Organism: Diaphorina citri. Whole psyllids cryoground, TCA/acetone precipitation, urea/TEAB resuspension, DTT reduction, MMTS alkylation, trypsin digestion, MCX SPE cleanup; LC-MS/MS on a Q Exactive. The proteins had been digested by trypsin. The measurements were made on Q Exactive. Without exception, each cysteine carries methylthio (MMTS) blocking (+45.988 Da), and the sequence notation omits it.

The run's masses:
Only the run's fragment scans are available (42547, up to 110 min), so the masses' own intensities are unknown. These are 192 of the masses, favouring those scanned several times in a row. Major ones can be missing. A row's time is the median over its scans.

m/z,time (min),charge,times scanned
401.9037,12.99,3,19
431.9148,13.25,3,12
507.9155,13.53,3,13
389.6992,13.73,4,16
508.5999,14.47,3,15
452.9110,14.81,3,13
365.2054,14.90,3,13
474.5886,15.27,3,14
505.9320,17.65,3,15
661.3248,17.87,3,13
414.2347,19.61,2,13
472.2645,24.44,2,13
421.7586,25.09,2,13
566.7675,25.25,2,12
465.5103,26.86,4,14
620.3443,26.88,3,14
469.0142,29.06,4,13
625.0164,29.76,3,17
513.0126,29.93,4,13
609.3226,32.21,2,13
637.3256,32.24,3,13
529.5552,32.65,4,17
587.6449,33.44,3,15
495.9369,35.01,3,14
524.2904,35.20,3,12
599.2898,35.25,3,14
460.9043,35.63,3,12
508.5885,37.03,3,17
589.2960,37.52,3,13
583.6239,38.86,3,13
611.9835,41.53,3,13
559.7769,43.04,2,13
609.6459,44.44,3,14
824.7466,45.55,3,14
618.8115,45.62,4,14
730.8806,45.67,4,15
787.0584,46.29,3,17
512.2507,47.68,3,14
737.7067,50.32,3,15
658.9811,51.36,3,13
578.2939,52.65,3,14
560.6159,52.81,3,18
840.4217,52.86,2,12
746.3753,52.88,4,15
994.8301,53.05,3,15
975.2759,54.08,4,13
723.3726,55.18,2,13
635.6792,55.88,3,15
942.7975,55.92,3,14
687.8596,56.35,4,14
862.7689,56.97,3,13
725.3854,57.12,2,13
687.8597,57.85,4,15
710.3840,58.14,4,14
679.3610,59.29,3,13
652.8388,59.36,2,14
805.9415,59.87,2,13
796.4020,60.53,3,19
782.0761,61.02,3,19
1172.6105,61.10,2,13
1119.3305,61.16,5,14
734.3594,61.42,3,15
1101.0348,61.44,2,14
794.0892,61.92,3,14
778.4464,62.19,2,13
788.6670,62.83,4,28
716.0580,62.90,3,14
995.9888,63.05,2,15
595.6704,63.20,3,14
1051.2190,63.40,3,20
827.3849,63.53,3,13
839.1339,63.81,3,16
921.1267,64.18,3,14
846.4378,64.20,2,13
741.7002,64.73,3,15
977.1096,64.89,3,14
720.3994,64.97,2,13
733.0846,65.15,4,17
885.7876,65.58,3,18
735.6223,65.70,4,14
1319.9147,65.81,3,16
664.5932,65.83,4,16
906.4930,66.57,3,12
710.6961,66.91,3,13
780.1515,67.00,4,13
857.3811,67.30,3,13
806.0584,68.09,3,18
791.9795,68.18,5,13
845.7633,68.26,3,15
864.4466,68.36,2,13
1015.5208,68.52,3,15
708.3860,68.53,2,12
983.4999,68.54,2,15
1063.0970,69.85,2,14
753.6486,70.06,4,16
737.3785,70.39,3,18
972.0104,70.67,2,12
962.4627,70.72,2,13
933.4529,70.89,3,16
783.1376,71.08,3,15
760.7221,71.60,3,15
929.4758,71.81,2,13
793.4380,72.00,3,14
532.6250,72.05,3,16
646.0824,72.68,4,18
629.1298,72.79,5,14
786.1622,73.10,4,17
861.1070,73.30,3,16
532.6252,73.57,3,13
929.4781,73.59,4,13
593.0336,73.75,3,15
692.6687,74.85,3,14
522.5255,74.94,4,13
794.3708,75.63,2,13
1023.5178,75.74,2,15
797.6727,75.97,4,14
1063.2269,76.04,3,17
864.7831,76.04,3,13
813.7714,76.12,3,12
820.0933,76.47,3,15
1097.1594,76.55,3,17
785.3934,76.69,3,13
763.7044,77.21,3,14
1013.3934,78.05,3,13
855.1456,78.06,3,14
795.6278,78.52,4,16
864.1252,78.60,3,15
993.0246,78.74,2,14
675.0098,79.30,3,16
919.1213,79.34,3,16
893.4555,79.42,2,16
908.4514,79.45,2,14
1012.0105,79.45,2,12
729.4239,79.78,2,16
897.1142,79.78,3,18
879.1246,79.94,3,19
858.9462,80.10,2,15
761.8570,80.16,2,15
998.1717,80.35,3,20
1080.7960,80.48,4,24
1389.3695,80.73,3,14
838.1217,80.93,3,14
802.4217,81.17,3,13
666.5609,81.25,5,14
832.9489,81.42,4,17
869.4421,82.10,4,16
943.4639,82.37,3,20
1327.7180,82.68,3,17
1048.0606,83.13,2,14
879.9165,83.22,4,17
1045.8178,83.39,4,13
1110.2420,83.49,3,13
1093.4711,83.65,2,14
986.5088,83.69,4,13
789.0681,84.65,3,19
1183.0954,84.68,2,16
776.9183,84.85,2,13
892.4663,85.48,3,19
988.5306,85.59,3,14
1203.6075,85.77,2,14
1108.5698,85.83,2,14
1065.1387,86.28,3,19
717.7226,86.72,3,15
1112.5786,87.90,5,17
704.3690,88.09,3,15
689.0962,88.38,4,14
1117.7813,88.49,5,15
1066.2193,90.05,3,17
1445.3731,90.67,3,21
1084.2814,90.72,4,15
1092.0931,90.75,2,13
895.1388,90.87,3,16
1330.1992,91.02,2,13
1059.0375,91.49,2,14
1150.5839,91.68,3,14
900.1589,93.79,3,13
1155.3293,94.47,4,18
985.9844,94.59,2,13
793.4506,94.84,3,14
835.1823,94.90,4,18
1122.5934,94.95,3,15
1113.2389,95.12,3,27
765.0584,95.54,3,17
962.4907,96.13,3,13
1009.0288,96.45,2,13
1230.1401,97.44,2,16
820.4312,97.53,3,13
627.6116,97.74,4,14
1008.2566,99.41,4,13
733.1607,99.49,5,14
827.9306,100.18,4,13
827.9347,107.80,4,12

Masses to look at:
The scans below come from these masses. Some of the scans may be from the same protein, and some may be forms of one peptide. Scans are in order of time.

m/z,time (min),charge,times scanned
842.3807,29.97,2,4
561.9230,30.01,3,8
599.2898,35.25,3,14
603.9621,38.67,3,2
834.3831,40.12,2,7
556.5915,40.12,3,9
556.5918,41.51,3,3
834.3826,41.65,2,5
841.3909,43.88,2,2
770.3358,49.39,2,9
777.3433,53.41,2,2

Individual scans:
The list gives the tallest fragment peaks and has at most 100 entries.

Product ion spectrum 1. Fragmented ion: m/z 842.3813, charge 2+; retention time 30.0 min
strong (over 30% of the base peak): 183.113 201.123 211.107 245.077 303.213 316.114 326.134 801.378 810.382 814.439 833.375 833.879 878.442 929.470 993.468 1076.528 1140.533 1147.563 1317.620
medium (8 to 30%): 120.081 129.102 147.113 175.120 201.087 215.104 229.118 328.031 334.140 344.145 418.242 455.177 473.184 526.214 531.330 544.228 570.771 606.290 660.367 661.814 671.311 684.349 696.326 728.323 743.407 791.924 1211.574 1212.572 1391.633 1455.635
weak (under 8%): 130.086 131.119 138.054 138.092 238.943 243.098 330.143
Best candidate: EVDEAFDAM[Oxidation]EIDRK
Assignment confidence: firm
Source protein: Myosin regulatory light chain 2 (LOC103515034, A0A3Q0J580)
Annotated peaks:
120.081,immonium F
129.102,y1-H2O
130.086,y1-NH3
147.113,y1
201.087,internal EA
201.123,a2
211.107,b2-H2O
215.104,internal VD
229.118,b2
245.077,internal DE
303.213,y2
316.114,internal DEA
326.134,b3-H2O
334.140,internal AFD
344.145,b3
418.242,y3
455.177,b4-H2O
473.184,b4
526.214,b5-H2O
531.330,y4
544.228,b5
570.771,y9++
606.290,y10++
660.367,y5
696.326,y12-CH4SO++
728.323,y12++
743.407,y6-CH4SO
810.382,precursor-CH4SO++
814.439,y7-CH4SO
833.375,precursor-H2O++
833.879,precursor-H2O++ M+1
878.442,y7
929.470,y8-CH4SO
993.468,y8
1140.533,y9
1211.574,y10
1212.572,y10 M+1
1455.635,y12

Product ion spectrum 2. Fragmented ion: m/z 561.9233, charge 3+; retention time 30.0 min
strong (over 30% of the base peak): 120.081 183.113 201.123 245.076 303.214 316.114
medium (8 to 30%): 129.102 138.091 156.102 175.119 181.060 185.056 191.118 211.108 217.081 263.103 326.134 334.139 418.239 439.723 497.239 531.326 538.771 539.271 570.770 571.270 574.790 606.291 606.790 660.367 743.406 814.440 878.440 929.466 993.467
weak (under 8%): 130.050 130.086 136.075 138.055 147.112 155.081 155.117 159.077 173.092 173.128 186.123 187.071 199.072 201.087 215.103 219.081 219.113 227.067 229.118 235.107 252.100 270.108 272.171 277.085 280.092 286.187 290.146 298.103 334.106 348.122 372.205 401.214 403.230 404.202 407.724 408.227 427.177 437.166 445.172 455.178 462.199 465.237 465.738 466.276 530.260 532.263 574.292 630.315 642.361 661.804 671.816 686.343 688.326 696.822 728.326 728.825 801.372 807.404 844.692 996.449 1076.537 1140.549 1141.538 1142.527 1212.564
Same neutral mass as scan 1, in a different charge state and at about the same time. Shared peaks include that scan's y3, y4, y5, y7, y8, y9++, y10++ and y12++.
Best candidate: EVDEAFDAM[Oxidation]EIDRK
Assignment confidence: firm
Source protein: Myosin regulatory light chain 2 (LOC103515034, A0A3Q0J580)
Annotated peaks:
120.081,immonium F
129.102,y1-H2O
130.086,y1-NH3
147.112,y1
201.123,a2
211.108,b2-H2O
229.118,b2
286.187,y2-NH3
298.103,internal DEA-H2O
303.214,y2
316.114,internal DEA
326.134,b3-H2O
334.106,internal DAM[Oxidation]
334.139,internal AFD
348.122,internal AM[Oxidation]E
372.205,y6-CH4SO++
401.214,y3-NH3
404.202,y6++
407.724,y7-CH4SO++
418.239,y3
439.723,y7++
455.178,b4-H2O
465.237,y8-CH4SO++
497.239,y8++
531.326,y4
538.771,y9-CH4SO++
539.271,y9-CH4SO++ M+1
570.770,y9++
571.270,y9++ M+1
574.292,y10-CH4SO++
606.291,y10++
642.361,y5-H2O
660.367,y5
661.804,y11-H2O++
728.326,y12++
728.825,y12++ M+1
743.406,y6-CH4SO
807.404,y6
814.440,y7-CH4SO
878.440,y7
929.466,y8-CH4SO
993.467,y8
1076.537,y9-CH4SO

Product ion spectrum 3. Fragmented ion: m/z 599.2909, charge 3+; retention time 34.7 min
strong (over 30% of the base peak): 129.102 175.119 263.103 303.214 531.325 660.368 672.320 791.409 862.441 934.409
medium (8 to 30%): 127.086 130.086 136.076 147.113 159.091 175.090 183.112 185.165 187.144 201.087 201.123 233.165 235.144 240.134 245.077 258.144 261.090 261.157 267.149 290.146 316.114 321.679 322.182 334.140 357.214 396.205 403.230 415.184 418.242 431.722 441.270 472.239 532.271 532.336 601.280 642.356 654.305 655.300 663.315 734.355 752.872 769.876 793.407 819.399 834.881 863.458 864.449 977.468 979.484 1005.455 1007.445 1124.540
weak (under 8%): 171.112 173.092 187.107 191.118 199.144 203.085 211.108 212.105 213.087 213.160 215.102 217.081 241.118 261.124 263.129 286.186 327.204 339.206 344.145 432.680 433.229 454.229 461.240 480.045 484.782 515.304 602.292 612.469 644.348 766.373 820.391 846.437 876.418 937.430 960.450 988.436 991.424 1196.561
Relative to scan 2, this peptide measures about 112.10 Da heavier. Shared peaks include scan 2's y1, y2, y3, y4 and y5.
Best candidate: KEVDEAFDAMEIDRK
Assignment confidence: firm
Source protein: Myosin regulatory light chain 2 (LOC103515034, A0A3Q0J580)
Annotated peaks:
129.102,y1-H2O
130.086,y1-NH3
147.113,y1
173.092,internal EA-CO
175.090,internal AM-CO
187.107,internal VD-CO
201.087,internal EA
203.085,internal AM
215.102,internal VD
217.081,internal DE-CO
240.134,b2-H2O
241.118,b2-NH3
245.077,internal DE
258.144,b2
261.090,internal ME
263.103,internal FD
286.186,y2-NH3
303.214,y2
316.114,internal DEA
321.679,y5-H2O++
334.140,internal AFD
339.206,b3-H2O
344.145,internal EVD
357.214,b3
396.205,y6++
415.184,internal VDEA
418.242,y3
431.722,y7++
454.229,b4-H2O
472.239,b4
531.325,y4
601.280,b5
642.356,y5-H2O
654.305,b6-H2O
655.300,b6-NH3
660.368,y5
672.320,b6
791.409,y6
819.399,b7
862.441,y7
934.409,b8
960.450,y8-NH3
977.468,y8
988.436,b9-NH3
1005.455,b9
1124.540,y9

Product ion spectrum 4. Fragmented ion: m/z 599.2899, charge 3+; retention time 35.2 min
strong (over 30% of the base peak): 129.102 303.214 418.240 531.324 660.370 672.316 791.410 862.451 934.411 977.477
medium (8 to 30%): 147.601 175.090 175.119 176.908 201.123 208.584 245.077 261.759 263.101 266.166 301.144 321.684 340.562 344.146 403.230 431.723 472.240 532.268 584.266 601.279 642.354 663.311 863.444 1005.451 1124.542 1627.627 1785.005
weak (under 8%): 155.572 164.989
Same precursor as scan 3. Recurring here: scan 3's y3, y4, y5, y6, y7, y7++, y8 and y9.
Best candidate: KEVDEAFDAMEIDRK
Assignment confidence: firm
Source protein: Myosin regulatory light chain 2 (LOC103515034, A0A3Q0J580)
Annotated peaks:
129.102,y1-H2O
245.077,internal DE
263.101,internal FD
266.166,y4++
301.144,b5++
303.214,y2
321.684,y5-H2O++
344.146,internal EVD
418.240,y3
431.723,y7++
472.240,b4
531.324,y4
584.266,b5-NH3
601.279,b5
642.354,y5-H2O
660.370,y5
672.316,b6
791.410,y6
862.451,y7
934.411,b8
977.477,y8
1005.451,b9
1124.542,y9

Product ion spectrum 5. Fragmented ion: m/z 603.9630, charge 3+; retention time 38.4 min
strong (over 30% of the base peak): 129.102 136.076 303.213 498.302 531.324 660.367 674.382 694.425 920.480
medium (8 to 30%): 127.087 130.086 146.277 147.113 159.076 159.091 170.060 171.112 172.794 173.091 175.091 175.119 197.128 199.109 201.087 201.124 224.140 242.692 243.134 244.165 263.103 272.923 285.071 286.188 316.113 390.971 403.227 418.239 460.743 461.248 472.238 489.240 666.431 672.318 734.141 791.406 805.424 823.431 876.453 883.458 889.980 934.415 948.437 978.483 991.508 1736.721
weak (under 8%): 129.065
Relative to scan 3, the neutral mass is about 14.02 Da heavier. Recurring here: scan 3's b4, b6, b8, y1, y2, y3 and y4. Shifted by that mass: scan 3's y5 to 674.382, y6 to 805.424, y7 to 876.453.
Best candidate: KEVDEAFDAME[Methyl]IDRK
Assignment confidence: good
Source protein: Myosin regulatory light chain 2 (LOC103515034, A0A3Q0J580)
Annotated peaks:
129.102,y1-H2O
130.086,y1-NH3
147.113,y1
286.188,y2-NH3
303.213,y2
316.113,internal DEA
418.239,y3
472.238,b4
531.324,y4
672.318,b6
674.382,y5
805.424,y6
876.453,y7
934.415,b8

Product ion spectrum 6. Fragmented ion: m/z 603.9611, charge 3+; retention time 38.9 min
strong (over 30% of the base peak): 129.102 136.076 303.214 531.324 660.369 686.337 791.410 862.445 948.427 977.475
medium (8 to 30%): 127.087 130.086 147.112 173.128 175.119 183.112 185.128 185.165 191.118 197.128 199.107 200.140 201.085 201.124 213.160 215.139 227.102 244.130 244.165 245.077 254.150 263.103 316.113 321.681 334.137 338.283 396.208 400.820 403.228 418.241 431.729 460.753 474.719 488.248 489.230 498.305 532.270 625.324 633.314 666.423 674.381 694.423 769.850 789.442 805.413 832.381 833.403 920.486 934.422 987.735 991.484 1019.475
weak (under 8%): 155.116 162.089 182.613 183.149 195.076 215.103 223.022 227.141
The same precursor as scan 5. A modification may sit on another residue here, which would move the fragments between the two sites. Shared peaks include scan 5's y1, y2, y3 and y4.
Best candidate: KE[Methyl]VDEAFDAMEIDRK
Assignment confidence: fair
Close rivals: KEVDE[Methyl]AFDAMEIDRK [speculative]
The doubt is over which residue is modified.
Source protein: Myosin regulatory light chain 2 (LOC103515034, A0A3Q0J580)
Annotated peaks (best match):
129.102,y1-H2O
130.086,y1-NH3
147.112,y1
215.103,internal VD
244.165,a2
245.077,internal DE
254.150,b2-H2O
263.103,internal FD
303.214,y2
316.113,internal DEA
321.681,y5-H2O++
334.137,internal AFD
396.208,y6++
418.241,y3
431.729,y7++
474.719,b8++
531.324,y4
660.369,y5
686.337,b6
769.850,y13++
791.410,y6
805.413,a7
832.381,b14++
833.403,b7
862.445,y7
948.427,b8
977.475,y8
1019.475,b9

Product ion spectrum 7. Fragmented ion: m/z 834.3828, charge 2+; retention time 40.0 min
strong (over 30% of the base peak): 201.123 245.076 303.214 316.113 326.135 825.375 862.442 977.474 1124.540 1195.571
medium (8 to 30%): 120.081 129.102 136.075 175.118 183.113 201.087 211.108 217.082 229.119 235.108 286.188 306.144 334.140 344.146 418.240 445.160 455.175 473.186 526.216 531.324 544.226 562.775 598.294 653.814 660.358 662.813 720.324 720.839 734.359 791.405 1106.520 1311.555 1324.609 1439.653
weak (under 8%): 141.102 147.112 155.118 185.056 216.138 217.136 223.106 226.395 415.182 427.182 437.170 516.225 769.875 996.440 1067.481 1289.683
Relative to scan 1, this peptide measures about 16.00 Da lighter. Recurring here: scan 1's b3, b4, b5, y1, y2, y3, y4 and y5. Moved by the same mass, divided by the ion's charge: that scan's y7 to 862.442, y8 to 977.474, y9 to 1124.540, y9++ to 562.775, y10 to 1195.571.
Best candidate: EVDEAFDAMEIDRK
Assignment confidence: firm
Source protein: Myosin regulatory light chain 2 (LOC103515034, A0A3Q0J580)
Annotated peaks:
120.081,immonium F
129.102,y1-H2O
147.112,y1
201.087,internal EA
201.123,a2
211.108,b2-H2O
217.082,internal DE-CO
229.119,b2
245.076,internal DE
286.188,y2-NH3
303.214,y2
316.113,internal DEA
326.135,b3-H2O
334.140,internal AFD
344.146,b3
415.182,internal VDEA
418.240,y3
455.175,b4-H2O
473.186,b4
526.216,b5-H2O
531.324,y4
544.226,b5
562.775,y9++
598.294,y10++
653.814,y11-H2O++
660.358,y5
662.813,y11++
720.324,y12++
791.405,y6
825.375,precursor-H2O++
862.442,y7
977.474,y8
1106.520,y9-H2O
1124.540,y9
1195.571,y10
1324.609,y11
1439.653,y12

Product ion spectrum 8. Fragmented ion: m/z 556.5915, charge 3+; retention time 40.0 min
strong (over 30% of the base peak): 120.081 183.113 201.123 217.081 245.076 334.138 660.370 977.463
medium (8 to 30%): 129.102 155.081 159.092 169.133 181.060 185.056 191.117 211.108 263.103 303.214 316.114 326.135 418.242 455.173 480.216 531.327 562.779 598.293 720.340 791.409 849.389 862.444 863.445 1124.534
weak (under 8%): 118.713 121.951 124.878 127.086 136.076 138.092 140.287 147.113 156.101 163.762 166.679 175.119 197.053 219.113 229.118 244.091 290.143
Same neutral mass as scan 7, at another charge and at about the same time. The peaks in common include that scan's y4, y5, y6, y7, y8, y9, y9++ and y10++.
Best candidate: EVDEAFDAMEIDRK
Assignment confidence: firm
Source protein: Myosin regulatory light chain 2 (LOC103515034, A0A3Q0J580)
Annotated peaks:
120.081,immonium F
129.102,y1-H2O
147.113,y1
191.117,internal AF-CO
201.123,a2
211.108,b2-H2O
217.081,internal DE-CO
219.113,internal AF
229.118,b2
245.076,internal DE
263.103,internal FD
303.214,y2
316.114,internal DEA
326.135,b3-H2O
334.138,internal AFD
418.242,y3
455.173,b4-H2O
531.327,y4
562.779,y9++
598.293,y10++
660.370,y5
791.409,y6
862.444,y7
977.463,y8
1124.534,y9

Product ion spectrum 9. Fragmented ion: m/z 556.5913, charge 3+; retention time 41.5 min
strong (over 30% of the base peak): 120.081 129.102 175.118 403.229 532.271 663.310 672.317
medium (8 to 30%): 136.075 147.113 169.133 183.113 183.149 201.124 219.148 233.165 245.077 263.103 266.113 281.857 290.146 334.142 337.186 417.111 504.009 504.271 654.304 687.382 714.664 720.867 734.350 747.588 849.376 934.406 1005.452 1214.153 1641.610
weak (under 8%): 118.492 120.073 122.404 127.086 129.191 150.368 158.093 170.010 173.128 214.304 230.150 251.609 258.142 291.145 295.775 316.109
Against scan 4, this peptide measures about 128.10 Da lighter. Shared peaks include that scan's b6, b8 and b9. Moved by the same mass: scan 4's y2 to 175.118 (y1 here), y3 to 290.146 (y2 here), y4 to 403.229 (y3 here), y5 to 532.271 (y4 here), y6 to 663.310 (y5 here).
Best candidate: KEVDEAFDAMEIDR
Assignment confidence: firm
Source protein: Myosin regulatory light chain 2 (LOC103515034, A0A3Q0J580)
Annotated peaks:
120.081,immonium F
158.093,y1-NH3
175.118,y1
230.150,a2
245.077,internal DE
258.142,b2
263.103,internal FD
290.146,y2
334.142,internal AFD
403.229,y3
532.271,y4
654.304,b6-H2O
663.310,y5
672.317,b6
734.350,y6
849.376,y7
934.406,b8
1005.452,b9

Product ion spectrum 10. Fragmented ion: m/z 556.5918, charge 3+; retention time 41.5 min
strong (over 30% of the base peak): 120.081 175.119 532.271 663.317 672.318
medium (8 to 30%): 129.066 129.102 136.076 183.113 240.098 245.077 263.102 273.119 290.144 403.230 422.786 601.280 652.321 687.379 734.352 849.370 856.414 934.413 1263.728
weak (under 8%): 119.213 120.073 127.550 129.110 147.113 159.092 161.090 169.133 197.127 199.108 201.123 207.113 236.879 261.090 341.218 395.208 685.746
Same precursor as scan 9 and at about the same time. The peaks in common include that scan's b8, y1, y2, y3, y4, y5, y6 and y7.
Best candidate: KEVDEAFDAMEIDR
Assignment confidence: firm
Source protein: Myosin regulatory light chain 2 (LOC103515034, A0A3Q0J580)
Annotated peaks:
120.081,immonium F
175.119,y1
245.077,internal DE
261.090,internal ME
263.102,internal FD
273.119,y2-NH3
290.144,y2
403.230,y3
532.271,y4
601.280,b5
663.317,y5
672.318,b6
734.352,y6
849.370,y7
934.413,b8

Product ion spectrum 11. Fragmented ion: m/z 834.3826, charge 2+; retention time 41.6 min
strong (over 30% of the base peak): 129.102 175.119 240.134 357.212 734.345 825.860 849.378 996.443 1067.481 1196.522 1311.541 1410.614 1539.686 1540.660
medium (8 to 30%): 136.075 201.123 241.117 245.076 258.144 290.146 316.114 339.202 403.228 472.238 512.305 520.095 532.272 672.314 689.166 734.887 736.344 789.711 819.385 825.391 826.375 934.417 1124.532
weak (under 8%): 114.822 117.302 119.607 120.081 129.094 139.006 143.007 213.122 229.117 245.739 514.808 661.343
Same neutral mass as scan 9, at another charge and at about the same time. Recurring here: scan 9's b6, b8, y1, y2, y3, y4, y6 and y7.
Best candidate: KEVDEAFDAMEIDR
Assignment confidence: firm
Source protein: Myosin regulatory light chain 2 (LOC103515034, A0A3Q0J580)
Annotated peaks:
120.081,immonium F
175.119,y1
201.123,internal EV-CO
229.117,internal EV
240.134,b2-H2O
241.117,b2-NH3
245.076,internal DE
258.144,b2
290.146,y2
316.114,internal DEA
339.202,b3-H2O
357.212,b3
403.228,y3
472.238,b4
532.272,y4
672.314,b6
734.345,y6
819.385,b7
825.860,precursor-NH3++
849.378,y7
934.417,b8
996.443,y8
1067.481,y9
1196.522,y10
1311.541,y11
1410.614,y12

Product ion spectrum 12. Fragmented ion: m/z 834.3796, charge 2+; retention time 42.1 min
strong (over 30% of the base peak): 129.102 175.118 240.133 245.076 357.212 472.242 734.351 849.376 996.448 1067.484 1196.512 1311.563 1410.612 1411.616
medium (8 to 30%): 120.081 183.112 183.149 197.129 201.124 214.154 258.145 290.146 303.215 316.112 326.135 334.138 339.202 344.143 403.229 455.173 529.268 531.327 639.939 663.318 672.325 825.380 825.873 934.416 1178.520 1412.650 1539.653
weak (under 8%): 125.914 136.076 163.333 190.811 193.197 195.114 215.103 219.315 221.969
The same precursor as scan 11. Recurring here: that scan's y3, y6, y7, y8, y9, y10, y11 and y12.
Best candidate: KEVDEAFDAMEIDR
Assignment confidence: firm
Source protein: Myosin regulatory light chain 2 (LOC103515034, A0A3Q0J580)
Annotated peaks:
120.081,immonium F
175.118,y1
215.103,internal VD
240.133,b2-H2O
245.076,internal DE
258.145,b2
290.146,y2
316.112,internal DEA
326.135,internal EVD-H2O
334.138,internal AFD
339.202,b3-H2O
344.143,internal EVD
357.212,b3
403.229,y3
472.242,b4
663.318,y5
672.325,b6
734.351,y6
825.380,precursor-H2O++
825.873,precursor-NH3++
849.376,y7
934.416,b8
996.448,y8
1067.484,y9
1178.520,y10-H2O
1196.512,y10
1311.563,y11
1410.612,y12
1411.616,y12 M+1
1539.653,y13

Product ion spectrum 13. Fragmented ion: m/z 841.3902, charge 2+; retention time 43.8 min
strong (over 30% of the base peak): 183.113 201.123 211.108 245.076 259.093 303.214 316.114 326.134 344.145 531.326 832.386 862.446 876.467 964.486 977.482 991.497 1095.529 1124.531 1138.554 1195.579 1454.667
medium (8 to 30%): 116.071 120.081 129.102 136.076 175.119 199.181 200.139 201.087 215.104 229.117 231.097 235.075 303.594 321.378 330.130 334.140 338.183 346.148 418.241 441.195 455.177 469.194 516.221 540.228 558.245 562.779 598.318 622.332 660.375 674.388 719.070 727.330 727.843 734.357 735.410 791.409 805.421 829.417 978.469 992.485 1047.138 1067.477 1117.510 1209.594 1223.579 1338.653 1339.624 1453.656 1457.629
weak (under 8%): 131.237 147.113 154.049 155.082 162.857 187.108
Against scan 8, the neutral mass is about 14.01 Da heavier. The peaks in common include scan 8's y3, y4, y5, y6, y7, y8, y9 and y9++.
Best candidate: EVDE[Methyl]AFDAMEIDRK
Assignment confidence: good
Source protein: Myosin regulatory light chain 2 (LOC103515034, A0A3Q0J580)
Annotated peaks:
120.081,immonium F
129.102,y1-H2O
147.113,y1
187.108,internal VD-CO
201.123,a2
211.108,b2-H2O
215.104,internal VD
229.117,b2
231.097,internal DE[Methyl]-CO
259.093,internal DE[Methyl]
303.214,y2
326.134,b3-H2O
330.130,internal DE[Methyl]A
334.140,internal AFD
344.145,b3
418.241,y3
469.194,b4-H2O
531.326,y4
540.228,b5-H2O
558.245,b5
562.779,y9++
660.375,y5
727.330,y12++
791.409,y6
832.386,precursor-H2O++
862.446,y7
977.482,y8
1124.531,y9
1195.579,y10
1338.653,y11
1453.656,y12
1454.667,y12 M+1

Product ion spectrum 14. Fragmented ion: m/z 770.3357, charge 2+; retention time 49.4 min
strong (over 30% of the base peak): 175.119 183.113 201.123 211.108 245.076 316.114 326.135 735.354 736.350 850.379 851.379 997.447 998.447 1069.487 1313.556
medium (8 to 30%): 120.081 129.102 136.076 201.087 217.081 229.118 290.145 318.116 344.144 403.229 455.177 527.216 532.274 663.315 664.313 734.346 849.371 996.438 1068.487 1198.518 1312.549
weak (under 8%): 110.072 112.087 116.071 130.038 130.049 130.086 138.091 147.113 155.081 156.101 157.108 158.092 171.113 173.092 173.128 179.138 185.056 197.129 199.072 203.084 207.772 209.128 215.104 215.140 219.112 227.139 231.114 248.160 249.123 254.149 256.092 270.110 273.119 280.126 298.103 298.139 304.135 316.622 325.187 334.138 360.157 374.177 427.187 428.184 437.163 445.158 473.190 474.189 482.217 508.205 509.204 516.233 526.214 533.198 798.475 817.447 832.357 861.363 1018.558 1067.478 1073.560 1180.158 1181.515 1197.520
Relative to scan 12, this peptide measures about 128.09 Da lighter. Shared peaks include scan 12's y1, y2, y3, y5, y6, y7, y8 and y9. Shifted by that mass: scan 12's b3 to 229.118 (b2 here), b4 to 344.144 (b3 here).
Best candidate: EVDEAFDAMEIDR
Assignment confidence: firm
Source protein: Myosin regulatory light chain 2 (LOC103515034, A0A3Q0J580)
Annotated peaks:
112.087,immonium R-NH3
120.081,immonium F
157.108,y1-H2O
158.092,y1-NH3
175.119,y1
201.123,a2
211.108,b2-H2O
229.118,b2
273.119,y2-NH3
290.145,y2
298.103,internal DEA-H2O
316.114,internal DEA
326.135,b3-H2O
334.138,internal AFD
344.144,b3
374.177,internal MEI
403.229,y3
455.177,b4-H2O
473.190,b4
526.214,b5-H2O
532.274,y4
663.315,y5
734.346,y6
832.357,y7-NH3
849.371,y7
996.438,y8
1067.478,y9

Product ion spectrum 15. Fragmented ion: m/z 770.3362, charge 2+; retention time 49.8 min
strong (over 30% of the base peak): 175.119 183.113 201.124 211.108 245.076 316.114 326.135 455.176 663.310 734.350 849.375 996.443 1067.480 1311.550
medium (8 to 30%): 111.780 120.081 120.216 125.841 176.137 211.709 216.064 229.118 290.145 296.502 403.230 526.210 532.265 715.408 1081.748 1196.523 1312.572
Same precursor as scan 14 and at about the same time. Shared peaks include that scan's y1, y2, y3, y5, y6, y7, y8 and y9.
Best candidate: EVDEAFDAMEIDR
Assignment confidence: firm
Source protein: Myosin regulatory light chain 2 (LOC103515034, A0A3Q0J580)
Annotated peaks:
120.081,immonium F
175.119,y1
201.124,a2
211.108,b2-H2O
229.118,b2
245.076,internal DE
290.145,y2
316.114,internal DEA
326.135,b3-H2O
403.230,y3
455.176,b4-H2O
526.210,b5-H2O
663.310,y5
734.350,y6
849.375,y7
996.443,y8
1067.480,y9
1196.523,y10
1311.550,y11

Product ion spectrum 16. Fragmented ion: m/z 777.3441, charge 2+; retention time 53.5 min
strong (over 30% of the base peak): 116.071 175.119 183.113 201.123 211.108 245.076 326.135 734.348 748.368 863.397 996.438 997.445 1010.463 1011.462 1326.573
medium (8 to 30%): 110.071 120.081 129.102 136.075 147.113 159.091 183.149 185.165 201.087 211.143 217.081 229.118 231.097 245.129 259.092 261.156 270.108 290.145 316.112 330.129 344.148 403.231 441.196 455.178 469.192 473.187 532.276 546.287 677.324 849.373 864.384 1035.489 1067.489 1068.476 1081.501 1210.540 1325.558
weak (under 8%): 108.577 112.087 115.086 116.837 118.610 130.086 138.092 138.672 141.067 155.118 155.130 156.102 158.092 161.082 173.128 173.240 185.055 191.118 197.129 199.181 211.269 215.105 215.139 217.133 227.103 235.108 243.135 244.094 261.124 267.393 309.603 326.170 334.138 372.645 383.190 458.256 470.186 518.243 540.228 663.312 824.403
Compared with scan 15, the neutral mass is about 14.02 Da heavier. The peaks in common include scan 15's b2, y1, y2 and y3. Shifted by that mass: that scan's y5 to 677.324, y6 to 748.368, y7 to 863.397, y8 to 1010.463, y9 to 1081.501.
Best candidate: EVDEAFDAME[Methyl]IDR
Assignment confidence: fair
Close rivals: EVDE[Methyl]AFDAMEIDR [speculative]
The doubt is over which residue is modified.
Source protein: Myosin regulatory light chain 2 (LOC103515034, A0A3Q0J580)
Annotated peaks (best match):
112.087,immonium R-NH3
120.081,immonium F
158.092,y1-NH3
175.119,y1
201.123,a2
211.108,b2-H2O
229.118,b2
290.145,y2
316.112,internal DEA
326.135,b3-H2O
334.138,internal AFD
344.148,b3
403.231,y3
455.178,b4-H2O
473.187,b4
546.287,y4
677.324,y5
748.368,y6
863.397,y7
1010.463,y8
1081.501,y9
1210.540,y10
1325.558,y11

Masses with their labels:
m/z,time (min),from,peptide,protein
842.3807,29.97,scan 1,EVDEAFDAM[Oxidation]EIDRK,Myosin regulatory light chain 2 (A0A3Q0J580)
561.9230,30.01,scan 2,EVDEAFDAM[Oxidation]EIDRK,Myosin regulatory light chain 2 (A0A3Q0J580)
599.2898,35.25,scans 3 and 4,KEVDEAFDAMEIDRK,Myosin regulatory light chain 2 (A0A3Q0J580)
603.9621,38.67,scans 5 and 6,KEVDEAFDAME[Methyl]IDRK,Myosin regulatory light chain 2 (A0A3Q0J580)
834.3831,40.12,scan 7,EVDEAFDAMEIDRK,Myosin regulatory light chain 2 (A0A3Q0J580)
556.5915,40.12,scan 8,EVDEAFDAMEIDRK,Myosin regulatory light chain 2 (A0A3Q0J580)
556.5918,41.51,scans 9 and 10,KEVDEAFDAMEIDR,Myosin regulatory light chain 2 (A0A3Q0J580)
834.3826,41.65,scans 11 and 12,KEVDEAFDAMEIDR,Myosin regulatory light chain 2 (A0A3Q0J580)
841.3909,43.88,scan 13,EVDE[Methyl]AFDAMEIDRK,Myosin regulatory light chain 2 (A0A3Q0J580)
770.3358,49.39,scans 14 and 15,EVDEAFDAMEIDR,Myosin regulatory light chain 2 (A0A3Q0J580)
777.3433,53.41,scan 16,EVDEAFDAME[Methyl]IDR (site uncertain),Myosin regulatory light chain 2 (A0A3Q0J580)

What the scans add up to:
- Scans 1, 2, 3, 4, 5, 6, 7, 8, 9, 10, 11, 12, 13, 14, 15 and 16: 4 peptides of Myosin regulatory light chain 2 (LOC103515034, A0A3Q0J580). These scans cover residues 97-111 of its 131 residues.